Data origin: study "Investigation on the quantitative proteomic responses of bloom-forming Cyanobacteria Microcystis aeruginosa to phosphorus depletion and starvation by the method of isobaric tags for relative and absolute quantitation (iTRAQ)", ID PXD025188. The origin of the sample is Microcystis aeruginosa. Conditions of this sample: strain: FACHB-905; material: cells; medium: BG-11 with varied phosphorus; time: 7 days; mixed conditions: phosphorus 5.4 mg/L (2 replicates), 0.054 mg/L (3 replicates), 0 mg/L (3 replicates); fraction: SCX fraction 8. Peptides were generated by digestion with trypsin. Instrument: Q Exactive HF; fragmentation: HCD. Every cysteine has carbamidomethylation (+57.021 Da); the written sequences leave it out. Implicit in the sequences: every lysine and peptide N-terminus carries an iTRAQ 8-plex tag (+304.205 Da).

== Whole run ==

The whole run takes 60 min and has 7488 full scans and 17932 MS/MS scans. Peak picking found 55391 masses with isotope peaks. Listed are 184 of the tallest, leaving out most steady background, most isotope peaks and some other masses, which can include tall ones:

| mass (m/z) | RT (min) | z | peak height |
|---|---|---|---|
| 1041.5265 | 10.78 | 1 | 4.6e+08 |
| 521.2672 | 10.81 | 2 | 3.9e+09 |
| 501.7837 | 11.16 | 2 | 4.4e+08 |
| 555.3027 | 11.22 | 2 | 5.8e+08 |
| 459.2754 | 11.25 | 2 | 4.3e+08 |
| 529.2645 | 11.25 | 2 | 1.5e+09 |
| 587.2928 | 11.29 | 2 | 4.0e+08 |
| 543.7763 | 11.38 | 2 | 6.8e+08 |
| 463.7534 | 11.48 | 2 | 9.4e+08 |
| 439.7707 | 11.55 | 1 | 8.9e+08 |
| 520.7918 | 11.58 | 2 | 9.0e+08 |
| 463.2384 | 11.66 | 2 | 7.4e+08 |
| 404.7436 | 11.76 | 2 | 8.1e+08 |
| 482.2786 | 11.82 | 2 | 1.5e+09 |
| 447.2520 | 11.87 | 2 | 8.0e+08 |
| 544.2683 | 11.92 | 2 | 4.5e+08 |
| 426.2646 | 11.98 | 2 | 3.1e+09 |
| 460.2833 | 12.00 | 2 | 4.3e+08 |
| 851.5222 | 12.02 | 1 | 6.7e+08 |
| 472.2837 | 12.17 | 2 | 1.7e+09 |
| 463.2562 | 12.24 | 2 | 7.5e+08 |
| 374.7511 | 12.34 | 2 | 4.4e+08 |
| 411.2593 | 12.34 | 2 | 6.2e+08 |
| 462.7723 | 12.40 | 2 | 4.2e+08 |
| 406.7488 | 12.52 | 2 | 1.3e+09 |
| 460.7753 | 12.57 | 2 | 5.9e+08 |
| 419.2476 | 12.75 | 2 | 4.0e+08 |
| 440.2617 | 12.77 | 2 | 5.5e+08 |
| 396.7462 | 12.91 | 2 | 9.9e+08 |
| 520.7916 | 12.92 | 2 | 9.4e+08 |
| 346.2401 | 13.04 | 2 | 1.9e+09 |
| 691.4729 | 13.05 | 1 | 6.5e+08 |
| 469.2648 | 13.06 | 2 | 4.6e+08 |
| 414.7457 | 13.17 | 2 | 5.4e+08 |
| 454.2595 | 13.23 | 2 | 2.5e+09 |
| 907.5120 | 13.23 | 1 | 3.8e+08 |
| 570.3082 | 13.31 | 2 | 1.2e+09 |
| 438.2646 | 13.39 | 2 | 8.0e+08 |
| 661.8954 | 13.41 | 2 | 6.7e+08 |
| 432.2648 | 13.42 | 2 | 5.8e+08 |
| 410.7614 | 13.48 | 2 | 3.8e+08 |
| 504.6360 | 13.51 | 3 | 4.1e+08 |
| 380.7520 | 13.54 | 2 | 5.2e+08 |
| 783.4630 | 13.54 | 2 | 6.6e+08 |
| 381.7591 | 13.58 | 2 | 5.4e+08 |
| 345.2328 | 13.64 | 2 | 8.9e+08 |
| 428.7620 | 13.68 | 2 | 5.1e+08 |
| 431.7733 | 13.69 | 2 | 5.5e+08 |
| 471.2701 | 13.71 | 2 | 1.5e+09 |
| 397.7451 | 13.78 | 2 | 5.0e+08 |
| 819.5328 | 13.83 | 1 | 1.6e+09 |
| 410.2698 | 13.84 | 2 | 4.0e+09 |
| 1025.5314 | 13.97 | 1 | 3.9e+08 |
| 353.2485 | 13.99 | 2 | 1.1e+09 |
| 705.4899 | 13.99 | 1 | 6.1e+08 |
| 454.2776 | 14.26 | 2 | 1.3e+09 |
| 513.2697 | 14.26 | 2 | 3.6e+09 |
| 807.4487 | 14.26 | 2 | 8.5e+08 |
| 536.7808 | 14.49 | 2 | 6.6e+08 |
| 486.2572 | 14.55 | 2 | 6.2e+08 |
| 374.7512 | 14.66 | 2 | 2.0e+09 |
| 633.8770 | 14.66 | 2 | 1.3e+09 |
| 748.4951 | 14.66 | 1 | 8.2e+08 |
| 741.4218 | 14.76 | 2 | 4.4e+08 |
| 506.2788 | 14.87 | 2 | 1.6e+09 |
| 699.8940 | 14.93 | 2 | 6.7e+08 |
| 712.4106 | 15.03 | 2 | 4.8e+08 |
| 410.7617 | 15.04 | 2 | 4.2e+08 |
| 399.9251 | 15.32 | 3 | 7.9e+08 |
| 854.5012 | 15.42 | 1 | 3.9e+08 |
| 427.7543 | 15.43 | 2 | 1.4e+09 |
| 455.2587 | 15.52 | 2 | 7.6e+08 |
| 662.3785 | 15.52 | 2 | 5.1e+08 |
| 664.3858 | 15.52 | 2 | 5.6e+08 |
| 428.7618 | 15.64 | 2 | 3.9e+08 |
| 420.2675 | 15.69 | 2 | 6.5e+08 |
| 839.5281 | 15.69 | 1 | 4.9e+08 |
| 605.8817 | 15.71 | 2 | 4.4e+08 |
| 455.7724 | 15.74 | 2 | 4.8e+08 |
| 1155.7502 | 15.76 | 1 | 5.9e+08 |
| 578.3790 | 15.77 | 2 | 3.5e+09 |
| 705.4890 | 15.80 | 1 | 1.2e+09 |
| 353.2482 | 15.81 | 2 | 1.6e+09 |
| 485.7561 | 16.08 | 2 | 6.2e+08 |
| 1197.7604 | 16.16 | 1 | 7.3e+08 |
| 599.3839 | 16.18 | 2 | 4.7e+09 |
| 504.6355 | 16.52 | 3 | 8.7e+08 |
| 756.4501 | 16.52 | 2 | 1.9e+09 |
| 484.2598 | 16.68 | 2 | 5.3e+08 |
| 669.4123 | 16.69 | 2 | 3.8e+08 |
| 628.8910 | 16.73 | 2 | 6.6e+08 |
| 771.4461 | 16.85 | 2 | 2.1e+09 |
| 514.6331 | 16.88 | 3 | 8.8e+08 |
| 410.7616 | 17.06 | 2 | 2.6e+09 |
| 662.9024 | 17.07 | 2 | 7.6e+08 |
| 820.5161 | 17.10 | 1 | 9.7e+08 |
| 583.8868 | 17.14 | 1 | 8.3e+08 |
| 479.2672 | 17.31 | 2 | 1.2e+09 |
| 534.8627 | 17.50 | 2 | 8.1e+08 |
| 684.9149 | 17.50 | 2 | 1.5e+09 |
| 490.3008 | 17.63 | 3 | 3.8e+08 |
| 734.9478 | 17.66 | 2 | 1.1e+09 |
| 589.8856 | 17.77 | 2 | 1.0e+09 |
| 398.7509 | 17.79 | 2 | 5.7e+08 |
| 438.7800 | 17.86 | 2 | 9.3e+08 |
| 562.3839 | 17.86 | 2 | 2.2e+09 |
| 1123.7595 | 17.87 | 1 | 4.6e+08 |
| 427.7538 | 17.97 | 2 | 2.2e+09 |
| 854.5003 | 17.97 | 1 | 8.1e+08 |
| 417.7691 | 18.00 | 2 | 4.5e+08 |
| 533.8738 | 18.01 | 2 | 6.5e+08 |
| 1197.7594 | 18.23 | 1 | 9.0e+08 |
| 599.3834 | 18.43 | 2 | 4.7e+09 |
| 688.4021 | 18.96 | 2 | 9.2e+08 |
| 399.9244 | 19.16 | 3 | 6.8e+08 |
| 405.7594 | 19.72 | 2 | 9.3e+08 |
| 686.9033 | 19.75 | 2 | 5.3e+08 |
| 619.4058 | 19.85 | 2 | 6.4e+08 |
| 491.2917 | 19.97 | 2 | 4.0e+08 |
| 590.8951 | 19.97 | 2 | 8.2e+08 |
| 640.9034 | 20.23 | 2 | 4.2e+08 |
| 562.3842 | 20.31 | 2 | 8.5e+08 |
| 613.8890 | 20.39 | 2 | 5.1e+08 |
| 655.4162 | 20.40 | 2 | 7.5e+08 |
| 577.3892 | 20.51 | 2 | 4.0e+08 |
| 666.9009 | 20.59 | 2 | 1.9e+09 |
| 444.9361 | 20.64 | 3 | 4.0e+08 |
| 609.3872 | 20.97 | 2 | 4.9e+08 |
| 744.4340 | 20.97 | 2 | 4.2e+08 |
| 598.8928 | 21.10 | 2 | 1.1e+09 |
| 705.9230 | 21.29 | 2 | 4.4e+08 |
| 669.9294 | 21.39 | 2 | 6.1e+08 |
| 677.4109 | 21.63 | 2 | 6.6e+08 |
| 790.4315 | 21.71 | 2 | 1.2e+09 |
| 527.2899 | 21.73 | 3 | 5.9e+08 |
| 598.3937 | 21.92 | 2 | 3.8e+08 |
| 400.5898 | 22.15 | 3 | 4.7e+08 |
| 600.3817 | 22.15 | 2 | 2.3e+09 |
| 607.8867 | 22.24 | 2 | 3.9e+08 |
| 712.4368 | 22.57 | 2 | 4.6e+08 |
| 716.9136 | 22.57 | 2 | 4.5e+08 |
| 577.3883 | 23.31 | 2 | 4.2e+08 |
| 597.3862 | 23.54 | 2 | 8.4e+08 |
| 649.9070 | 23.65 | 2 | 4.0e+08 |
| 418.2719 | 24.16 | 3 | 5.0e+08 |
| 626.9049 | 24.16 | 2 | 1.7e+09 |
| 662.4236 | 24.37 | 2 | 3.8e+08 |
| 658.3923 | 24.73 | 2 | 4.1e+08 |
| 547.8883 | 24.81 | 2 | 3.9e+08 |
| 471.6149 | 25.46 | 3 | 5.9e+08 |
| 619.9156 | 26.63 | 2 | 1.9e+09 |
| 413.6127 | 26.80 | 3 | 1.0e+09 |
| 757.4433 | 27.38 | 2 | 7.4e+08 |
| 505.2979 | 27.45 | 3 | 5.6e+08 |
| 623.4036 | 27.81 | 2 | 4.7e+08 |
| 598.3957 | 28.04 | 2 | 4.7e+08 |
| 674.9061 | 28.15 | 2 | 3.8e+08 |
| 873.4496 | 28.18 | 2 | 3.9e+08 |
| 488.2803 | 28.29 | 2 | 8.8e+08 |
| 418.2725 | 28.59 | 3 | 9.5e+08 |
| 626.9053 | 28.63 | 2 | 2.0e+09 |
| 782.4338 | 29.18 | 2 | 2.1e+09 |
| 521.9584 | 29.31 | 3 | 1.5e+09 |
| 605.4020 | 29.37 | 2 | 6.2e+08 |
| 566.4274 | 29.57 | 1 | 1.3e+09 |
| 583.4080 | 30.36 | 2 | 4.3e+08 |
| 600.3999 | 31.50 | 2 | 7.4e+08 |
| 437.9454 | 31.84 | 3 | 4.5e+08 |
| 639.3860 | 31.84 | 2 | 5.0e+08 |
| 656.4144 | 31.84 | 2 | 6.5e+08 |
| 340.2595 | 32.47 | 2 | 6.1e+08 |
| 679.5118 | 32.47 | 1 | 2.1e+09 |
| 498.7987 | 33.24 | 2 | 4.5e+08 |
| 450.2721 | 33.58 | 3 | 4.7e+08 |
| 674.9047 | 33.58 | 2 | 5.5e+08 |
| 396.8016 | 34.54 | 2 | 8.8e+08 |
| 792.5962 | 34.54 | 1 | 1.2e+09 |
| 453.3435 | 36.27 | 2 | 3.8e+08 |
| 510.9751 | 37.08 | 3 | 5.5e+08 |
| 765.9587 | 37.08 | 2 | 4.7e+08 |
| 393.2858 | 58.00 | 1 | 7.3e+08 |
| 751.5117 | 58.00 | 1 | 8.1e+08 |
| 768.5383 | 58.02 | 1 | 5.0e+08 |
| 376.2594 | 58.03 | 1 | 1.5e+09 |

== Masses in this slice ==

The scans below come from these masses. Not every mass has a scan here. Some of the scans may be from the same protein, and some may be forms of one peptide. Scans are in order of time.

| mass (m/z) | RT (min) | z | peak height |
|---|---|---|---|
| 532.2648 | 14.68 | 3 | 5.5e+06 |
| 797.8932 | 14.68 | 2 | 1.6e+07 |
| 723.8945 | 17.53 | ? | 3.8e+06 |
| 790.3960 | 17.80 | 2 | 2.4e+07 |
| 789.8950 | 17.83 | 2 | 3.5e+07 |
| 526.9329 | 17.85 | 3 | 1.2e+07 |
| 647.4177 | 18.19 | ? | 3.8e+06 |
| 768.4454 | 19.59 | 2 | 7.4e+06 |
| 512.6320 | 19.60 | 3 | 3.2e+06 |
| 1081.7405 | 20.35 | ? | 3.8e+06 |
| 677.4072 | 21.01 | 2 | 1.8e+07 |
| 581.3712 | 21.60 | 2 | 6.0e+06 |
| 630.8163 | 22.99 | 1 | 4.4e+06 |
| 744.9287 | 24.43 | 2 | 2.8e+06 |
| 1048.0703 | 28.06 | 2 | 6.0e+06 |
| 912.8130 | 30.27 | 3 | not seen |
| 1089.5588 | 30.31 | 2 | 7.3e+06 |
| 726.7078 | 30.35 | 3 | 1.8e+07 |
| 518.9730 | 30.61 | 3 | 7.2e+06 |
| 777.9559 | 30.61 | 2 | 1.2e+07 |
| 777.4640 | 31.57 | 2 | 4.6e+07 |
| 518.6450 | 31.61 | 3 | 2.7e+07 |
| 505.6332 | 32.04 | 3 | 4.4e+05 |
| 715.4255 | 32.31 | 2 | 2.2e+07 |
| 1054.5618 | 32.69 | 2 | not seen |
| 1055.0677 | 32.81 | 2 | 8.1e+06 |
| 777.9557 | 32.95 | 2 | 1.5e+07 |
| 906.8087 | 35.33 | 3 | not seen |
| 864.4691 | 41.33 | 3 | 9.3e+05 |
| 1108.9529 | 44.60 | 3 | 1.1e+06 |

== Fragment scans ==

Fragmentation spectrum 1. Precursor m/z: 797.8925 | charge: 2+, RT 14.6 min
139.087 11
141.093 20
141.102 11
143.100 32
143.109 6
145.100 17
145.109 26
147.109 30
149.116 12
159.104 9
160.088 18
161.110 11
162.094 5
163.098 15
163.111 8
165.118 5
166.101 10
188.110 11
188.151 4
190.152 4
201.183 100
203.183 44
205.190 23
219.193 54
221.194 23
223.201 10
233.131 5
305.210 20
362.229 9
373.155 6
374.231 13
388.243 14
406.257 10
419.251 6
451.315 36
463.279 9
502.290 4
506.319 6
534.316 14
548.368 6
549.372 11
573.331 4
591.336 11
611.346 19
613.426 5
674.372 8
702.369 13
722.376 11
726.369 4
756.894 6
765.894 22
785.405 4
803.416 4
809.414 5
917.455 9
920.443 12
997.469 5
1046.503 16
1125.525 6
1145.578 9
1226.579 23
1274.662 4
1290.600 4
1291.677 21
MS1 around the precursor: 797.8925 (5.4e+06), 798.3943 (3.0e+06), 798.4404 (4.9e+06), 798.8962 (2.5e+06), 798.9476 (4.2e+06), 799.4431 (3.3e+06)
Rank 1: TGAGMM(ox)DCK
Posterior probability: 0.85
Fragment annotation:
cleaved tag: 305.210
b1: 406.257
y1: 451.315
b2: 463.279
a3: 506.319
b3: 534.316
b4-H2O: 573.331
b4: 591.336
y2: 611.346
b5: 722.376
y3: 726.369
parent-CH4SO++: 765.894
b7-CH4SO: 920.443
y6-CH4SO: 997.469
y8-CH4SO: 1125.525

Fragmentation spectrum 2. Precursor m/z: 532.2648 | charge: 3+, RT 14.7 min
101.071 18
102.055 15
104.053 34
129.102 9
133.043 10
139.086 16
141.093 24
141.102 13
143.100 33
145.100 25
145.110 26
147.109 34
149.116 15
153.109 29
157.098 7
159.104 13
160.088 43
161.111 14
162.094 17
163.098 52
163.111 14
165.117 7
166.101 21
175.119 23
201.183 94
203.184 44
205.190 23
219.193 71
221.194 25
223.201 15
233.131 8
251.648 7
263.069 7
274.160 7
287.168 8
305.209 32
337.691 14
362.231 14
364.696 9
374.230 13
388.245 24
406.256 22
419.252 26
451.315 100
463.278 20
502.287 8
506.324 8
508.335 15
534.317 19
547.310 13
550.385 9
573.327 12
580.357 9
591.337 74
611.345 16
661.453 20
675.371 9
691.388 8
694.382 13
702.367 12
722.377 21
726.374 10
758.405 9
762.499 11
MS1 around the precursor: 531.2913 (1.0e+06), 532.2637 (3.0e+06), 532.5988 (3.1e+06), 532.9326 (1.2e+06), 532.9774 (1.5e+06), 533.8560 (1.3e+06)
The same neutral mass as scan 1, in a different charge state and at about the same time. Shared peaks include that scan's b1, b2, b3, b4, b5, y1, y2 and y3.
Rank 1: TGAGMM(ox)DCK
Posterior probability: 0.95
Fragment annotation:
imm(M): 104.053
imm(C(cam)): 133.043
cleaved tag: 305.209
b1: 406.256
y1: 451.315
b2: 463.278
a3: 506.324
b3: 534.317
b4-H2O: 573.327
b4: 591.337
y2: 611.345
a5: 694.382
b5: 722.377
y3: 726.374

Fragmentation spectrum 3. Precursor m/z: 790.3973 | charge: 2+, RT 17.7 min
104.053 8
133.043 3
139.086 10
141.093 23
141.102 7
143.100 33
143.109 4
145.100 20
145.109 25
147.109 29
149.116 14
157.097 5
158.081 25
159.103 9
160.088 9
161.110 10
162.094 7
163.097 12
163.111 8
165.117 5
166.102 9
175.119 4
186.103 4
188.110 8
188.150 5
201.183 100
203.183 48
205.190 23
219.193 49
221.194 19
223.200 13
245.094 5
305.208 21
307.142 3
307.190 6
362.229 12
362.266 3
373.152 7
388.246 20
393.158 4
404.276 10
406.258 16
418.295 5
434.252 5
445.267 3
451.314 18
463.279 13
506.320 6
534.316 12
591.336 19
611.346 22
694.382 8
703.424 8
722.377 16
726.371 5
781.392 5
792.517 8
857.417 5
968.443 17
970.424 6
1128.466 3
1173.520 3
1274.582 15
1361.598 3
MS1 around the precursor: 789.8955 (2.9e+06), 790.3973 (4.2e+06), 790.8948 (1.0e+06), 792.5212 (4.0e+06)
Rank 1: TGAGMMDCK with an M+1 precursor
Posterior probability: 0.99
Fragment annotation:
imm(M): 104.053
imm(C(cam)): 133.043
cleaved tag: 305.208
b1: 406.258
b2-H2O: 445.267
y1: 451.314
b2: 463.279
a3: 506.320
b3: 534.316
b4: 591.336
y2: 611.346
a5: 694.382
b5: 722.377
y3: 726.371
y4: 857.417
b7: 968.443
b8: 1128.466
y8: 1173.520

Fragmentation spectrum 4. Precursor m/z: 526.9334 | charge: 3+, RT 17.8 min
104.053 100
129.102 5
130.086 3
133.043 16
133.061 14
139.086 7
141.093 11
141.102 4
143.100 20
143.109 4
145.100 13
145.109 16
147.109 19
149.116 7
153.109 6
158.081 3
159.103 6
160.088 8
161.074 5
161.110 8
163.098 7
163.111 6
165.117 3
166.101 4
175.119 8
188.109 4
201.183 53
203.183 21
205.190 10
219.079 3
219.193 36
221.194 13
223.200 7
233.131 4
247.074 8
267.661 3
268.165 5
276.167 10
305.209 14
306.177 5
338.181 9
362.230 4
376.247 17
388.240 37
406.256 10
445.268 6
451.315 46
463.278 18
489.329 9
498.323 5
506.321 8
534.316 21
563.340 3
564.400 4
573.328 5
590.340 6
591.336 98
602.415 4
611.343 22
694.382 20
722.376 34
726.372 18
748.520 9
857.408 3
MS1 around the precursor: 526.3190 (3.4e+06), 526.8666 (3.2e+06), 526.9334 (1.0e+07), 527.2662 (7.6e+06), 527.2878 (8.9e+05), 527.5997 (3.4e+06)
Against scan 1, the neutral mass is about 15.99 Da lighter. Shared peaks include that scan's b1, b2, b3, b4, b5, y1, y2 and y3.
Rank 1: TGAGMMDCK
Posterior probability: 0.99
Fragment annotation:
imm(M): 104.053
imm(C(cam)): 133.043
int MD-CO: 219.079
int MD: 247.074
cleaved tag: 305.209
y2++: 306.177
b1: 406.256
b2-H2O: 445.268
y1: 451.315
b2: 463.278
a3: 506.321
b3: 534.316
a4: 563.340
b4-H2O: 573.328
b4: 591.336
y2: 611.343
a5: 694.382
b5: 722.376
y3: 726.372
y4: 857.408

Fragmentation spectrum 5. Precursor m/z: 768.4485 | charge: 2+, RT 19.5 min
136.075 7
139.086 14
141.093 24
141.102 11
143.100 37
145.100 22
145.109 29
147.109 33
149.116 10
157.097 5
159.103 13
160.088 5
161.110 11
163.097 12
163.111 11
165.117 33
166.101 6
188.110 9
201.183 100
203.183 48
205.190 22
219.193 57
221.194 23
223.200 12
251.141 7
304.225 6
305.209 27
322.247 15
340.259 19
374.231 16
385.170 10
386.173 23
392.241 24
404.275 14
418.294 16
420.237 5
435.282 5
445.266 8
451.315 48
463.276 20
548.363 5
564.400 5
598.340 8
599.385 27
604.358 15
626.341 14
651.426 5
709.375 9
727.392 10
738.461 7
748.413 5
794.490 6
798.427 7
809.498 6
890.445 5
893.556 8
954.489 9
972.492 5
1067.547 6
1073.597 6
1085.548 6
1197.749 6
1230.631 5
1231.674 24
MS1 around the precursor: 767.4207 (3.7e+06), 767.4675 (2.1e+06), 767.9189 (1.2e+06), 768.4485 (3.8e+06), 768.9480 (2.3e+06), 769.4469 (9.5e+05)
Rank 1: SAYTASSLK
Posterior probability: 0.99
Fragment annotation:
imm(Y): 136.075
cleaved tag: 305.209
b1: 392.241
a2: 435.282
b2-H2O: 445.266
y1: 451.315
b2: 463.276
y2: 564.400
a3: 598.340
b3: 626.341
y3: 651.426
b4-H2O: 709.375
b4: 727.392
y4: 738.461
b5: 798.427
y5: 809.498
b7-H2O: 954.489
b7: 972.492
b8-H2O: 1067.547
y7: 1073.597

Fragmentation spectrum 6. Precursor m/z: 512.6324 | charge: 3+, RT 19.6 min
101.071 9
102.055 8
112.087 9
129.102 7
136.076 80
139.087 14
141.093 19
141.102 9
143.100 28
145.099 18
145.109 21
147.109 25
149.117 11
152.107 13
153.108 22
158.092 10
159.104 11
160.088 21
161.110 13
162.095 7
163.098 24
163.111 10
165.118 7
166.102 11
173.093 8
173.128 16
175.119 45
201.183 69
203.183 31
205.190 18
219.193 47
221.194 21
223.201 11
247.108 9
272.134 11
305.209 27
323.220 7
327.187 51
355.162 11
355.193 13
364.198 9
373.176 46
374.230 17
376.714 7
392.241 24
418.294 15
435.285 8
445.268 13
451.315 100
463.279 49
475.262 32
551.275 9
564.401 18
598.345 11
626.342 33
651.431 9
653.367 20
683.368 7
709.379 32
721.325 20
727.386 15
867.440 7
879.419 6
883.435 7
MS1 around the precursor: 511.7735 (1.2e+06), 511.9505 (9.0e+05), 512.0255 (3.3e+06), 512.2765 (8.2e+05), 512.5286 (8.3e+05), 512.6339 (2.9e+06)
Same neutral mass as scan 5, at another charge and at about the same time. Recurring here: scan 5's b1, b2, b3, b4, y1, y2 and y3.
Rank 1: SAYTASSLK
Posterior probability: 0.99
Fragment annotation:
imm(Y): 136.076
cleaved tag: 305.209
b1: 392.241
a2: 435.285
b2-H2O: 445.268
y1: 451.315
b2: 463.279
y2: 564.401
a3: 598.345
b3: 626.342
y3: 651.431
b4-H2O: 709.379
b4: 727.386
b6-H2O: 867.440

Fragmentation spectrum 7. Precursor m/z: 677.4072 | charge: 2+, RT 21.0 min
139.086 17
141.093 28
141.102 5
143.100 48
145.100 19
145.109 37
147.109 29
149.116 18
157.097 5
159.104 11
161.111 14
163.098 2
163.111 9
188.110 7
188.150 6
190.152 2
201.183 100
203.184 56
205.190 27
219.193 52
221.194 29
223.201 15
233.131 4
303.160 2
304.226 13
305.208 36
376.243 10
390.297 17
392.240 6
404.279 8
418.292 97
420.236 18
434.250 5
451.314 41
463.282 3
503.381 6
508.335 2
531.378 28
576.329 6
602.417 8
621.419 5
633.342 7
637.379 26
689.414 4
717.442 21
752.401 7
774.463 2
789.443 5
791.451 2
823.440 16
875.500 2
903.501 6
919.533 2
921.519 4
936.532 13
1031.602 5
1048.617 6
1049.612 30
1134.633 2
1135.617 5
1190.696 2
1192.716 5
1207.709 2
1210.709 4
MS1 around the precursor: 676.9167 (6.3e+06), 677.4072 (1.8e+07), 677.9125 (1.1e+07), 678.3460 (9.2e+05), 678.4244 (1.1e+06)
Rank 1: LIADGEK
Posterior probability: 0.90
Fragment annotation:
cleaved tag: 305.208
a1: 390.297
b1: 418.292
y1: 451.314
a2: 503.381
b2: 531.378
b3: 602.417
y3: 637.379
b4: 717.442
y4: 752.401
b5: 774.463
y5: 823.440
b6: 903.501
y6: 936.532

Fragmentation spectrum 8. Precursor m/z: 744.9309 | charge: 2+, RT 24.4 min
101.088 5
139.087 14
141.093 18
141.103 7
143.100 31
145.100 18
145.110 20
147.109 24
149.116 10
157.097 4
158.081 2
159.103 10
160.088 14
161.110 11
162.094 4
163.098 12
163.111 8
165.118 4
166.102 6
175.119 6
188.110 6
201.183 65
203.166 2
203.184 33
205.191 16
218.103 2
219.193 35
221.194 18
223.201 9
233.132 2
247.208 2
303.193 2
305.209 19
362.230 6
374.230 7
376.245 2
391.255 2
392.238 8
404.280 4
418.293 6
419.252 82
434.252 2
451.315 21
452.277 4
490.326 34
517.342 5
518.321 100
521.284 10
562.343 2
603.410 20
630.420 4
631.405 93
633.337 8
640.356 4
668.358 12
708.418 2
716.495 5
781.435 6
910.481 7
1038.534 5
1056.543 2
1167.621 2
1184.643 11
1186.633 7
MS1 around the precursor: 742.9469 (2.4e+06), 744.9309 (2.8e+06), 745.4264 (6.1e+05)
Rank 1: SEFLEQK
Posterior probability: 0.85
Fragment annotation:
cleaved tag: 305.209
b1: 392.238
y1: 451.315
b2: 521.284
y2-NH3: 562.343
a3: 640.356
b3: 668.358
y3: 708.418
b4: 781.435
b5: 910.481
b6: 1038.534

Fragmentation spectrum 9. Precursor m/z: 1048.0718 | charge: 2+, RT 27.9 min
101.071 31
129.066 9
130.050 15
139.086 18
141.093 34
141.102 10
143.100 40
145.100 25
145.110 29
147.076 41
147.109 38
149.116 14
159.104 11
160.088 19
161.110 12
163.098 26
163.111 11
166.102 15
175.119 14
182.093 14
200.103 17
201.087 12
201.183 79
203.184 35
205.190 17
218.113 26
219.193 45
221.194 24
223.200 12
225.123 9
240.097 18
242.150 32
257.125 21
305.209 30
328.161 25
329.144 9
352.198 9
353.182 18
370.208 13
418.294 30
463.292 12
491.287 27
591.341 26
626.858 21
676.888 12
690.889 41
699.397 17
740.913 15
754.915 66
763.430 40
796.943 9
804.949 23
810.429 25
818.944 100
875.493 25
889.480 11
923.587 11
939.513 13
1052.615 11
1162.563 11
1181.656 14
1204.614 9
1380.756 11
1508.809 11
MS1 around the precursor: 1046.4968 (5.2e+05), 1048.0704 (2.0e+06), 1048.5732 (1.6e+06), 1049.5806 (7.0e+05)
Rank 1: WKEEAQQQLQAQ
Posterior probability: 0.99
Fragment annotation:
imm(Q): 101.071
y1-H2O: 129.066
y1-NH3: 130.050
y1: 147.076
y2-H2O: 200.103
y2-NH3: 201.087
y2: 218.113
cleaved tag: 305.209
y3-H2O: 328.161
y3-NH3: 329.144
int QQL: 370.208
a1: 463.292
b1: 491.287
b6++: 690.889
b7++: 754.915
b8-NH3++: 810.429
b8++: 818.944
b9++: 875.493
b2: 923.587
b10++: 939.513
b3: 1052.615
b4: 1181.656
b6: 1380.756
b7: 1508.809

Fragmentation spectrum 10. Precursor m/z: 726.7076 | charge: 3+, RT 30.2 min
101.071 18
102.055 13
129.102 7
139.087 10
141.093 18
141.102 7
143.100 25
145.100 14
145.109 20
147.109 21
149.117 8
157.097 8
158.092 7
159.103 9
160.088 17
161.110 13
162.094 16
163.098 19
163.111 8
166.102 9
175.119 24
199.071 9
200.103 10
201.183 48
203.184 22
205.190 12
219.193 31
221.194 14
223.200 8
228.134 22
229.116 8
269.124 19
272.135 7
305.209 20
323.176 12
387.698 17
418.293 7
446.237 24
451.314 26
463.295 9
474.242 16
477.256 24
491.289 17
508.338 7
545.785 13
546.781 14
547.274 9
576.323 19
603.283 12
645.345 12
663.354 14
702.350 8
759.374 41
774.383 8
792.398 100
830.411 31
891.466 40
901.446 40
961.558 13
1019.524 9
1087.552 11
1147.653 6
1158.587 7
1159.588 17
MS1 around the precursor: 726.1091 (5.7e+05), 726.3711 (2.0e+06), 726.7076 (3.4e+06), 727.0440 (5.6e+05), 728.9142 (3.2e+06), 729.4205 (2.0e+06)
Rank 1: GDVSEVQASVAAGVENANR with an M+1 precursor
Posterior probability: 0.99
Fragment annotation:
imm(Q): 101.071
imm(E): 102.055
int GV-CO: 129.102
int GV: 157.097
y1-NH3: 158.092
y1: 175.119
int QA: 200.103
int VQ: 228.134
int EV: 229.116
y2-NH3: 272.135
y4: 474.242
b2: 477.256
b3: 576.323
y5: 603.283
b4-H2O: 645.345
b4: 663.354
y6: 702.350
y7: 759.374
b5-H2O: 774.383
b5: 792.398
y8: 830.411
b6: 891.466
y9: 901.446
b7: 1019.524
y11: 1087.552
y12: 1158.587
b9-H2O: 1159.588

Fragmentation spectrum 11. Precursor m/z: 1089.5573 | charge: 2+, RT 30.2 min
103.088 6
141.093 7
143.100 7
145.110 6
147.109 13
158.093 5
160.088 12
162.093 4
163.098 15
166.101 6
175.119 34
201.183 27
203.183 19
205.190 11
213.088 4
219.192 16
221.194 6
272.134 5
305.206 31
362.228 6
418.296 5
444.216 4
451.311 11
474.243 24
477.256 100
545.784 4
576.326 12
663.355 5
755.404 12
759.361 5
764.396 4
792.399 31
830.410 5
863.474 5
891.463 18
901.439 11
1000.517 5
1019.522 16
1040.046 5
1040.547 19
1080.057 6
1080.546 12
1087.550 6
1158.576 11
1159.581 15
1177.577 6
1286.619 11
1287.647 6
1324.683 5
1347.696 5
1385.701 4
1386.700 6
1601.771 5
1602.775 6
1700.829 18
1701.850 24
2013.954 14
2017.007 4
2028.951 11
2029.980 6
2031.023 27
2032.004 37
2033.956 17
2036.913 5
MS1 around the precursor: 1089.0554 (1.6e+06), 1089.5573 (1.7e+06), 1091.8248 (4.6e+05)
Rank 1: GDVSEVQASVAAGVENANR with an M+1 precursor
Posterior probability: 0.99
Fragment annotation:
y1-NH3: 158.093
y1: 175.119
y2-NH3: 272.134
b1: 362.228
y4: 474.243
b2: 477.256
b3: 576.326
b4: 663.355
y7: 759.361
b5: 792.399
y8: 830.410
a6: 863.474
b6: 891.463
y9: 901.439
y10: 1000.517
b7: 1019.522
parent-H2O++: 1080.057
parent-NH3++: 1080.546
y11: 1087.550
y12: 1158.576
b9-H2O: 1159.581
b9: 1177.577
y13: 1286.619
b11: 1347.696
y14: 1385.701
y14 isotope: 1386.700
y16: 1601.771
y16 isotope: 1602.775
y17: 1700.829

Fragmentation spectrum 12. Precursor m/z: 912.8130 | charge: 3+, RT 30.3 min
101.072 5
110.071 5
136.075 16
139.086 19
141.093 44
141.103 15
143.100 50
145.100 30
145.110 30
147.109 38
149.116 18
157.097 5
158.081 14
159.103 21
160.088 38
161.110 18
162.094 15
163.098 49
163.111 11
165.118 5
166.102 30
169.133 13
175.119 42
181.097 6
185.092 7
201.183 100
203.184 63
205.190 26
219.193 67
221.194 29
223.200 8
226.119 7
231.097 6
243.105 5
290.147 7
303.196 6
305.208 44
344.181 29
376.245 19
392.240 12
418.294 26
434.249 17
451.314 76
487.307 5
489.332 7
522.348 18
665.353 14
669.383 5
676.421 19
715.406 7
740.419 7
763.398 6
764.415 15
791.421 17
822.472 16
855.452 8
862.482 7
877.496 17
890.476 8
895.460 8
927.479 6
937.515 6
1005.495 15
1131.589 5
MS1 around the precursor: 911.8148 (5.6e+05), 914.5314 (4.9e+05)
Rank 1: SICVLSGTTTEQNLADAM(ox)AK with an M+2 precursor
Posterior probability: 0.85
Fragment annotation:
cleaved tag: 305.208
b1: 392.240
y1: 451.314
b2-H2O: 487.307
y2: 522.348
b3: 665.353
y3: 669.383
y4-CH4SO: 676.421
y4: 740.419
b4: 764.415
y5: 855.452
y6-CH4SO: 862.482
b5: 877.496

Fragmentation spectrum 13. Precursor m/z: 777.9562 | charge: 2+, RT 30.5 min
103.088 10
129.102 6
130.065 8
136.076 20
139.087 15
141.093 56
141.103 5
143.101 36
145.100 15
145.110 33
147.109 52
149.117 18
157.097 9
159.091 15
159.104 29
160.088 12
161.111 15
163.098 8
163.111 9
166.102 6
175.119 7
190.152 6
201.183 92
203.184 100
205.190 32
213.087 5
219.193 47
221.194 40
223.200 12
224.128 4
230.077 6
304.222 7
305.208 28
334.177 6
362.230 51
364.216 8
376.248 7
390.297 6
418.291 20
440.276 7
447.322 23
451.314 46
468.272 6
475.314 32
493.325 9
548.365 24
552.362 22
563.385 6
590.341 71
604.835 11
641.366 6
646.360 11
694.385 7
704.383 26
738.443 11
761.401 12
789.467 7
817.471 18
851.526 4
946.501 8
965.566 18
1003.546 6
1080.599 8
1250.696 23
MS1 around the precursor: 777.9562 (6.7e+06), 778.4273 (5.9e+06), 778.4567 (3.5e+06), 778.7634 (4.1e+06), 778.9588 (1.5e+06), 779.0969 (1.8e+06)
Rank 1: GLN(deam)NLWTK
Posterior probability: 0.99
Fragment annotation:
imm(W): 159.091
cleaved tag: 305.208
b1: 362.230
a2: 447.322
y1: 451.314
b2: 475.314
y2: 552.362
b3: 590.341
b4: 704.383
y3: 738.443
a5: 789.467
b5: 817.471
y4: 851.526
y5: 965.566
b6: 1003.546
y6: 1080.599

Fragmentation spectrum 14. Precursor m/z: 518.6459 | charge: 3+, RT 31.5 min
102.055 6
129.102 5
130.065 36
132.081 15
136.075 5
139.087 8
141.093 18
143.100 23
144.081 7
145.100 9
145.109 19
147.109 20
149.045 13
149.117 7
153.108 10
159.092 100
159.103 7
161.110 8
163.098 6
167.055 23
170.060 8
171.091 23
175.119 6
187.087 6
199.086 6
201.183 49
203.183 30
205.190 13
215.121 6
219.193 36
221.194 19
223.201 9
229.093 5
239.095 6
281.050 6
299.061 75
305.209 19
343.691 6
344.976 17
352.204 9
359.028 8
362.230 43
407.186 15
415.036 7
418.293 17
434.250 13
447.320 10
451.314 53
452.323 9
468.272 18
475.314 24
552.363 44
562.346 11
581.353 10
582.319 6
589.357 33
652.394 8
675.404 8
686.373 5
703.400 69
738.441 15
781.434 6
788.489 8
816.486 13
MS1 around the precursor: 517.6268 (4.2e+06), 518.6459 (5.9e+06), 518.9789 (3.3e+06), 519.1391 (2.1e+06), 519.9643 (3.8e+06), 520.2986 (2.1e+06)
Against scan 13, this peptide measures about 0.98 Da lighter. The peaks in common include that scan's b1, b2, y1, y2 and y3. Moved by the same mass: scan 13's b3 to 589.357, b4 to 703.400, b5 to 816.486.
Rank 1: GLNNLWTK
Posterior probability: 0.98
Fragment annotation:
imm(W): 159.092
cleaved tag: 305.209
b1: 362.230
a2: 447.320
y1: 451.314
b2: 475.314
y2: 552.363
b3: 589.357
a4: 675.404
b4-NH3: 686.373
b4: 703.400
y3: 738.441
a5: 788.489
b5: 816.486

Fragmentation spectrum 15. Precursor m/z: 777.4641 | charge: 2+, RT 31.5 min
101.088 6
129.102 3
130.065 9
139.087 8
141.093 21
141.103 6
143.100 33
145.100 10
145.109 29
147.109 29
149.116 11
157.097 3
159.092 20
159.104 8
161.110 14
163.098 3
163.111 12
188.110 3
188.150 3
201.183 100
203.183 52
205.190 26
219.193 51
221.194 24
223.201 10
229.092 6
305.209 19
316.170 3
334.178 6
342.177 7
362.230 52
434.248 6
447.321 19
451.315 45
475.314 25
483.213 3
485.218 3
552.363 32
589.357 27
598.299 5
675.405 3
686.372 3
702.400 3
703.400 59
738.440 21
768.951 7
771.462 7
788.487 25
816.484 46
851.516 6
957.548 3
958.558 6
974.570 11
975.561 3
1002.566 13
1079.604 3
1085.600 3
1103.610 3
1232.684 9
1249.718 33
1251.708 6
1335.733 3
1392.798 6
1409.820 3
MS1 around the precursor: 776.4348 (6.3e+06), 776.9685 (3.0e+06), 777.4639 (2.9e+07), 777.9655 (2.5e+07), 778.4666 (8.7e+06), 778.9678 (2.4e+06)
Same neutral mass as scan 14, in a different charge state and at about the same time. Shared peaks include scan 14's b1, b2, b3, b4, b5, y1, y2 and y3.
Rank 1: GLNNLWTK
Posterior probability: 0.95
Fragment annotation:
imm(W): 159.092
cleaved tag: 305.209
int LNN: 342.177
b1: 362.230
a2: 447.321
y1: 451.315
b2: 475.314
y2: 552.363
b3: 589.357
a4: 675.405
b4-NH3: 686.372
b4: 703.400
y3: 738.440
parent-NH3++: 768.951
a5: 788.487
b5: 816.484
y4: 851.516
a6: 974.570
b6: 1002.566
y6: 1079.604
b7-H2O: 1085.600
b7: 1103.610

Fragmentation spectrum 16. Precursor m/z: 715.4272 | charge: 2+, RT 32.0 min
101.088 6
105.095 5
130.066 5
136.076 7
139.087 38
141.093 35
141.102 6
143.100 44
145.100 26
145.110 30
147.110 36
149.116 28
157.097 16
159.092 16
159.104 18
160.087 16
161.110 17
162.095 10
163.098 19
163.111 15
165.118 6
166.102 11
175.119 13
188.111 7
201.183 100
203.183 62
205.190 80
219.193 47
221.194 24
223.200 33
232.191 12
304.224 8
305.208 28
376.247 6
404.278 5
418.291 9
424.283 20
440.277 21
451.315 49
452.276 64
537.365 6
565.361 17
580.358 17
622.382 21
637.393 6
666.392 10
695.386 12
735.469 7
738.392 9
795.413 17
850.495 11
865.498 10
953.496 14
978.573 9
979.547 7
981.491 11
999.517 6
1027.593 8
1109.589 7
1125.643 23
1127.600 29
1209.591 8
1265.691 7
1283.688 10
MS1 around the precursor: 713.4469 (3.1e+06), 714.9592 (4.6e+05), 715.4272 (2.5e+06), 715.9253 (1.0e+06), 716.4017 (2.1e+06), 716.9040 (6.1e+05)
Rank 1: FLGIDEK
Posterior probability: 0.80
Fragment annotation:
a1: 424.283
y1: 451.315
b1: 452.276
a2: 537.365
b2: 565.361
y2: 580.358
b3: 622.382
y3: 695.386
b4: 735.469
b5: 850.495
y5: 865.498
y6: 978.573
b6: 979.547

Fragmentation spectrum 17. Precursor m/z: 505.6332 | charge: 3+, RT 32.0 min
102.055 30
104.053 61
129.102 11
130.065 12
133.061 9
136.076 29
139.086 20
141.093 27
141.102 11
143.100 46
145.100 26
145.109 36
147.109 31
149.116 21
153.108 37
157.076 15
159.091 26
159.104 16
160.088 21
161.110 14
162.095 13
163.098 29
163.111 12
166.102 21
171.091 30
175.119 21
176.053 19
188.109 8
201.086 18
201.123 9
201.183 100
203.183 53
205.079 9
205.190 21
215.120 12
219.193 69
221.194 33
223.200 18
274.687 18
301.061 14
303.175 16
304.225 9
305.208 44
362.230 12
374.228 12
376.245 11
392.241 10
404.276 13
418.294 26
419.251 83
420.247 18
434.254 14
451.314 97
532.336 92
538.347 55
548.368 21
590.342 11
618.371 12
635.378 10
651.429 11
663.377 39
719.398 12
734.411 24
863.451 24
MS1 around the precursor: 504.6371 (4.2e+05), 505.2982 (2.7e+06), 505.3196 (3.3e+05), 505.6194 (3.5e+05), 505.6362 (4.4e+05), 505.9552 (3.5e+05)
Rank 1: NLMAELSK with an M+1 precursor
Posterior probability: 0.99
Fragment annotation:
imm(E): 102.055
imm(M): 104.053
cleaved tag: 305.208
b1: 419.251
y1: 451.314
b2: 532.336
y2: 538.347
a3: 635.378
y3: 651.429
b3: 663.377
b4: 734.411
b5: 863.451

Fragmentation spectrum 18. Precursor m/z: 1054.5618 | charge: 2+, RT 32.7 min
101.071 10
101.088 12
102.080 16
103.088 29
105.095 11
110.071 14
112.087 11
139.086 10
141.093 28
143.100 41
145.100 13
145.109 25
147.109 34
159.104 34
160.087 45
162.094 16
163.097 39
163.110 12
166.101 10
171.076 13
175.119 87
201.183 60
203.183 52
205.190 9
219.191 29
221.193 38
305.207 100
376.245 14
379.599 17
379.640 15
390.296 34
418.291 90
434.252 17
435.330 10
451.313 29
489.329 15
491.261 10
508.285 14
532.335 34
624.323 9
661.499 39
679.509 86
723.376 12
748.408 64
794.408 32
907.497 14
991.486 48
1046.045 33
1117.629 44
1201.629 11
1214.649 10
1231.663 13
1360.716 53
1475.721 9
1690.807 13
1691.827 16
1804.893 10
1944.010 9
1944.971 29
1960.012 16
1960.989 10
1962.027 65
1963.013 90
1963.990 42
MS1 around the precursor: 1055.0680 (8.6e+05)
Rank 1: LNTDENPIIASQYGIR
Posterior probability: 0.99
Fragment annotation:
imm(Q): 101.071
imm(R-NH3): 112.087
y1: 175.119
a1: 390.296
b1: 418.291
y4-NH3: 491.261
y4: 508.285
b2: 532.335
y6: 723.376
b4: 748.408
y7: 794.408
y8: 907.497
b6: 991.486
parent-NH3++: 1046.045
y10: 1117.629
b8: 1201.629
y11-NH3: 1214.649
y11: 1231.663
y12: 1360.716
y13: 1475.721
y15: 1690.807

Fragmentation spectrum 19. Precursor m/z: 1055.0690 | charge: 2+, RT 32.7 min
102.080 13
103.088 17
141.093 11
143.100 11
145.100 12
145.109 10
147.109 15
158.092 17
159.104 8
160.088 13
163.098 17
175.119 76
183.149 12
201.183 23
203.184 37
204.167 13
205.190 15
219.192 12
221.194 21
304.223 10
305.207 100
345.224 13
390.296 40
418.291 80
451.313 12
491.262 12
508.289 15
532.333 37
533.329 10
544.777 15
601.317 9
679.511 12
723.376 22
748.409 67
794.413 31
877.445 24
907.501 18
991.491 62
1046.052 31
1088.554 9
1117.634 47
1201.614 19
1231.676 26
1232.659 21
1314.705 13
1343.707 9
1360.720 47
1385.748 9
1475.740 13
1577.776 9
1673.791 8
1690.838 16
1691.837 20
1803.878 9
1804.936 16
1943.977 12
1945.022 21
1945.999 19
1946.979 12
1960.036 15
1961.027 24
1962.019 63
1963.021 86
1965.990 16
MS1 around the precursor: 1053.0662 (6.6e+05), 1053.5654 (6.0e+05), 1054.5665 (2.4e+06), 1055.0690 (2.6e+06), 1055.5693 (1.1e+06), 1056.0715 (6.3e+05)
Rank 1: LNTDENPIIASQYGIR with an M+1 precursor
Posterior probability: 0.99
Fragment annotation:
y1-NH3: 158.092
y1: 175.119
y3: 345.224
a1: 390.296
b1: 418.291
y4-NH3: 491.262
y4: 508.289
b2: 532.333
y6: 723.376
b4: 748.409
y7: 794.413
b5: 877.445
y8: 907.501
b6: 991.491
parent-NH3++: 1046.052
b7: 1088.554
y10: 1117.634
b8: 1201.614
y11: 1231.676
b9: 1314.705
y12-NH3: 1343.707
y12: 1360.720
b10: 1385.748
y13: 1475.740
y15-NH3: 1673.791
y15: 1690.838
y15 isotope: 1691.837
b14-NH3: 1803.878

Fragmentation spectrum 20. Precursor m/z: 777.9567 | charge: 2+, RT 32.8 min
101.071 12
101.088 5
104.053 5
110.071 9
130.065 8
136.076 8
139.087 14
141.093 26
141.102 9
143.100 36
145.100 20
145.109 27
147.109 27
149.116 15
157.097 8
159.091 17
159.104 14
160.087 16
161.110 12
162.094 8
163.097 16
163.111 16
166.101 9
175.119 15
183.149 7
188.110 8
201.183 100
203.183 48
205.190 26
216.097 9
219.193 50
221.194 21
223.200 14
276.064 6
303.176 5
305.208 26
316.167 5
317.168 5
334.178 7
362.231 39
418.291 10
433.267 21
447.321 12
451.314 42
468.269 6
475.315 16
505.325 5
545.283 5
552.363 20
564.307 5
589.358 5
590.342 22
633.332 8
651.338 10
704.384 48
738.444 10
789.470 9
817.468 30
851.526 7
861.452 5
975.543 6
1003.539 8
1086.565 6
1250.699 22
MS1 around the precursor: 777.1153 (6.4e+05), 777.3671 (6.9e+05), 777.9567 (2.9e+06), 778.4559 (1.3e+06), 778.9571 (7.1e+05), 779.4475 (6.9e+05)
The same precursor as scan 13, but 2 min later. A modification may sit on another residue here, which would move the fragments between the two sites. Recurring here: that scan's b2, b4, b5, b6, y1, y2, y3 and y4.
Rank 1: GLNN(deam)LWTK
Posterior probability: 0.50
Alternative assignments: GLN(deam)NLWTK (0.45)
Same sequence; the site is what is uncertain.
Fragment annotation, assuming the first:
imm(W): 159.091
b1: 362.231
a2: 447.321
y1: 451.314
b2: 475.315
y2: 552.363
b3: 589.358
b4: 704.384
y3: 738.444
a5: 789.470
b5: 817.468
y4: 851.526
b6: 1003.539

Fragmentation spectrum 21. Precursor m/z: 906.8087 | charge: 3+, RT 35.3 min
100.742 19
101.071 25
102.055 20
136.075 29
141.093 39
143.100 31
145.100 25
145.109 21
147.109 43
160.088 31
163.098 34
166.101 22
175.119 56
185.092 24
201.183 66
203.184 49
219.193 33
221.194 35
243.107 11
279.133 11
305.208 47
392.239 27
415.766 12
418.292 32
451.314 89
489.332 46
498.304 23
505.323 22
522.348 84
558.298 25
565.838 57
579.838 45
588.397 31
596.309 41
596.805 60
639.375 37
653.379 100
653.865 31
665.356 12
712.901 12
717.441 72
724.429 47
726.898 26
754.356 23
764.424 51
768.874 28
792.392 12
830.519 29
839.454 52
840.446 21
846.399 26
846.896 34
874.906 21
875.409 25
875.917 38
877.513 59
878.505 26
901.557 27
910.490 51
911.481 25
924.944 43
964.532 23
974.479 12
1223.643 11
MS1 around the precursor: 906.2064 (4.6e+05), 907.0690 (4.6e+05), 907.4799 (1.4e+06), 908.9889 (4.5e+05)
Rank 1: SICVLSGTTTEQNLADAMAK
Posterior probability: 0.99
Fragment annotation:
imm(Q): 101.071
imm(E): 102.055
cleaved tag: 305.208
b1: 392.239
y1: 451.314
b2: 505.323
y2: 522.348
y3: 653.379
b3: 665.356
y4: 724.429
b4: 764.424
y5: 839.454
y13-H2O++: 840.446
b5: 877.513
y6: 910.490
b6: 964.532
b9: 1223.643

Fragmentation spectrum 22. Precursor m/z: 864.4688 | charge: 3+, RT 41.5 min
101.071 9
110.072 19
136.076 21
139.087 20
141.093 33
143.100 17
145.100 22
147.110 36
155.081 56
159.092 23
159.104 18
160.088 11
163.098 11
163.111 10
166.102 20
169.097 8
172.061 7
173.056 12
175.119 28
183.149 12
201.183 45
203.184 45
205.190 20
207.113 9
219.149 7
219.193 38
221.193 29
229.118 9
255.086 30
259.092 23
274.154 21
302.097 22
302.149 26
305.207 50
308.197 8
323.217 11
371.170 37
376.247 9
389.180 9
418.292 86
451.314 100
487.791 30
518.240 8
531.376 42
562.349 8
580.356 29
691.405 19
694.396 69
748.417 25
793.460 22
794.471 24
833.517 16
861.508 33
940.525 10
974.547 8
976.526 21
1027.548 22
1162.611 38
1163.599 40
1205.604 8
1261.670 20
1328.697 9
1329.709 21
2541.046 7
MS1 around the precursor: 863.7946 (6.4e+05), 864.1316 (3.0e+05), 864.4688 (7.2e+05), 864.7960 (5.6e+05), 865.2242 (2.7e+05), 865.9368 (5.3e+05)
Rank 1: LICGIN(deam)GEVPGFSFVNEK with an M+2 precursor
Posterior probability: 0.90
Fragment annotation:
int N(deam)GE: 302.097
int PGF: 302.149
cleaved tag: 305.207
int PGFS: 389.180
b1: 418.292
y1: 451.314
b2: 531.376
y2-H2O: 562.349
y2: 580.356
b3: 691.405
y3: 694.396
b4: 748.417
y4: 793.460
a5: 833.517
b5: 861.508
y5: 940.525
b6: 976.526
y6: 1027.548
b8: 1162.611
b9: 1261.670
y9: 1328.697
y9 isotope: 1329.709

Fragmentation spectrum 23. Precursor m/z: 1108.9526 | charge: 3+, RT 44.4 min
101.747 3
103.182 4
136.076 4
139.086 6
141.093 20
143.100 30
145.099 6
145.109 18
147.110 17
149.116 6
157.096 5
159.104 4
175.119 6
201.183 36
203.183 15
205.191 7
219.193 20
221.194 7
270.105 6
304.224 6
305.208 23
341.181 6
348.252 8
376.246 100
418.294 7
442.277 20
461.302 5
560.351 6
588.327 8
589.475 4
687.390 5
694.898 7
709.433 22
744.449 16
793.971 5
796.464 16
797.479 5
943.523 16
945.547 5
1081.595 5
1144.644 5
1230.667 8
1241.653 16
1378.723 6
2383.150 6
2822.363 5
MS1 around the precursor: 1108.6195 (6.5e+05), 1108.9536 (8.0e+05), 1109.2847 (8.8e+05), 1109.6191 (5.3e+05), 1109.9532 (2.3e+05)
Rank 1: APDVKPGDVVTTSAFSSLFSPGLPIGR with an M+1 precursor
Posterior probability: 0.99
Fragment annotation:
y1: 175.119
int PGD: 270.105
a1: 348.252
b1: 376.246
y4: 442.277
b5++: 560.351
b3: 588.327
b4: 687.390
b8++: 694.898
y7: 709.433
b9++: 744.449
b10++: 793.971
y8: 796.464
y9: 943.523
y12: 1230.667

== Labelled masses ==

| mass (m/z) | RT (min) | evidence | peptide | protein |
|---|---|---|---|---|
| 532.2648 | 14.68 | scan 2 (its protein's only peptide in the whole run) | TGAGMM(ox)DCK | tsf (rests on one peptide) |
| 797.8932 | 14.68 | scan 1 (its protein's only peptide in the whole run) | TGAGMM(ox)DCK | tsf (rests on one peptide) |
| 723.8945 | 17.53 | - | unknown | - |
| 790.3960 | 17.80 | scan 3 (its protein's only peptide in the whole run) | TGAGMMDCK with an M+1 precursor | tsf (rests on one peptide) |
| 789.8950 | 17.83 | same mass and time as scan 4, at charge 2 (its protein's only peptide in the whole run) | TGAGMMDCK | tsf (rests on one peptide) |
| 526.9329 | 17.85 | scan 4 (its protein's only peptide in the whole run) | TGAGMMDCK | tsf (rests on one peptide) |
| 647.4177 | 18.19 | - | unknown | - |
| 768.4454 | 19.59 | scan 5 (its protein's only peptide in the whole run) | SAYTASSLK | fur (rests on one peptide) |
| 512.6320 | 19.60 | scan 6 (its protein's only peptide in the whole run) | SAYTASSLK | fur (rests on one peptide) |
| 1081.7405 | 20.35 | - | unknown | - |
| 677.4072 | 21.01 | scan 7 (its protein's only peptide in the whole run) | LIADGEK | PNPLA domain-containing protein (B0JJI4) (rests on one peptide) |
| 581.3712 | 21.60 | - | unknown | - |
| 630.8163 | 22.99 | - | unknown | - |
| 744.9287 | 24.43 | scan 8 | SEFLEQK | YlqD protein (B0JJ00) |
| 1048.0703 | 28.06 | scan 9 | WKEEAQQQLQAQ | YlqD protein (B0JJ00) |
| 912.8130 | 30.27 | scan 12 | SICVLSGTTTEQNLADAM(ox)AK with an M+2 precursor | Amino acid transport system substrate-binding protein (B0JHW8) |
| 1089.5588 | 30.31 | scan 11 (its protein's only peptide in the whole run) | GDVSEVQASVAAGVENANR with an M+1 precursor | ccmK2 (rests on one peptide) |
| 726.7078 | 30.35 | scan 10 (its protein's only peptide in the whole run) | GDVSEVQASVAAGVENANR with an M+1 precursor | ccmK2 (rests on one peptide) |
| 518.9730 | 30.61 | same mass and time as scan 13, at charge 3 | GLN(deam)NLWTK | Amino acid transport system substrate-binding protein (B0JHW8) |
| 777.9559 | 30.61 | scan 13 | GLN(deam)NLWTK | Amino acid transport system substrate-binding protein (B0JHW8) |
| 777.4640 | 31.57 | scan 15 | GLNNLWTK | Amino acid transport system substrate-binding protein (B0JHW8) |
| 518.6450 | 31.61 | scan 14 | GLNNLWTK | Amino acid transport system substrate-binding protein (B0JHW8) |
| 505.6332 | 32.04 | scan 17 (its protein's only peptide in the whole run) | NLMAELSK with an M+1 precursor | ftsY (rests on one peptide) |
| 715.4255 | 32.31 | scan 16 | FLGIDEK (uncertain) | Amino acid transport system substrate-binding protein (B0JHW8), if the peptide is right |
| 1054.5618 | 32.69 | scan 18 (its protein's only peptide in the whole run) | LNTDENPIIASQYGIR | trxA (rests on one peptide) |
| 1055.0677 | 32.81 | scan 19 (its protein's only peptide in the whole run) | LNTDENPIIASQYGIR with an M+1 precursor | trxA (rests on one peptide) |
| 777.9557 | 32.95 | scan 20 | GLNN(deam)LWTK (site uncertain) | Amino acid transport system substrate-binding protein (B0JHW8) |
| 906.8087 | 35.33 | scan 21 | SICVLSGTTTEQNLADAMAK | Amino acid transport system substrate-binding protein (B0JHW8) |
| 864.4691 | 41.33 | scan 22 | LICGIN(deam)GEVPGFSFVNEK with an M+2 precursor | Amino acid transport system substrate-binding protein (B0JHW8) |
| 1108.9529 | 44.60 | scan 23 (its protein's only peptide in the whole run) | APDVKPGDVVTTSAFSSLFSPGLPIGR with an M+1 precursor | mreC (rests on one peptide) |

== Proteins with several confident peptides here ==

- Scans 8 and 9: 2 peptides of YlqD protein (MAE_58860, B0JJ00). These scans cover residues 24-35 and 85-91 of its 149 residues.
- Scans 12, 13, 14, 15, 20, 21 and 22: 3 peptides of Amino acid transport system substrate-binding protein (MAE_57080, B0JHW8). These scans cover residues 49-66, 160-179 and 334-341 of its 351 residues. Scan 16 may belong here too.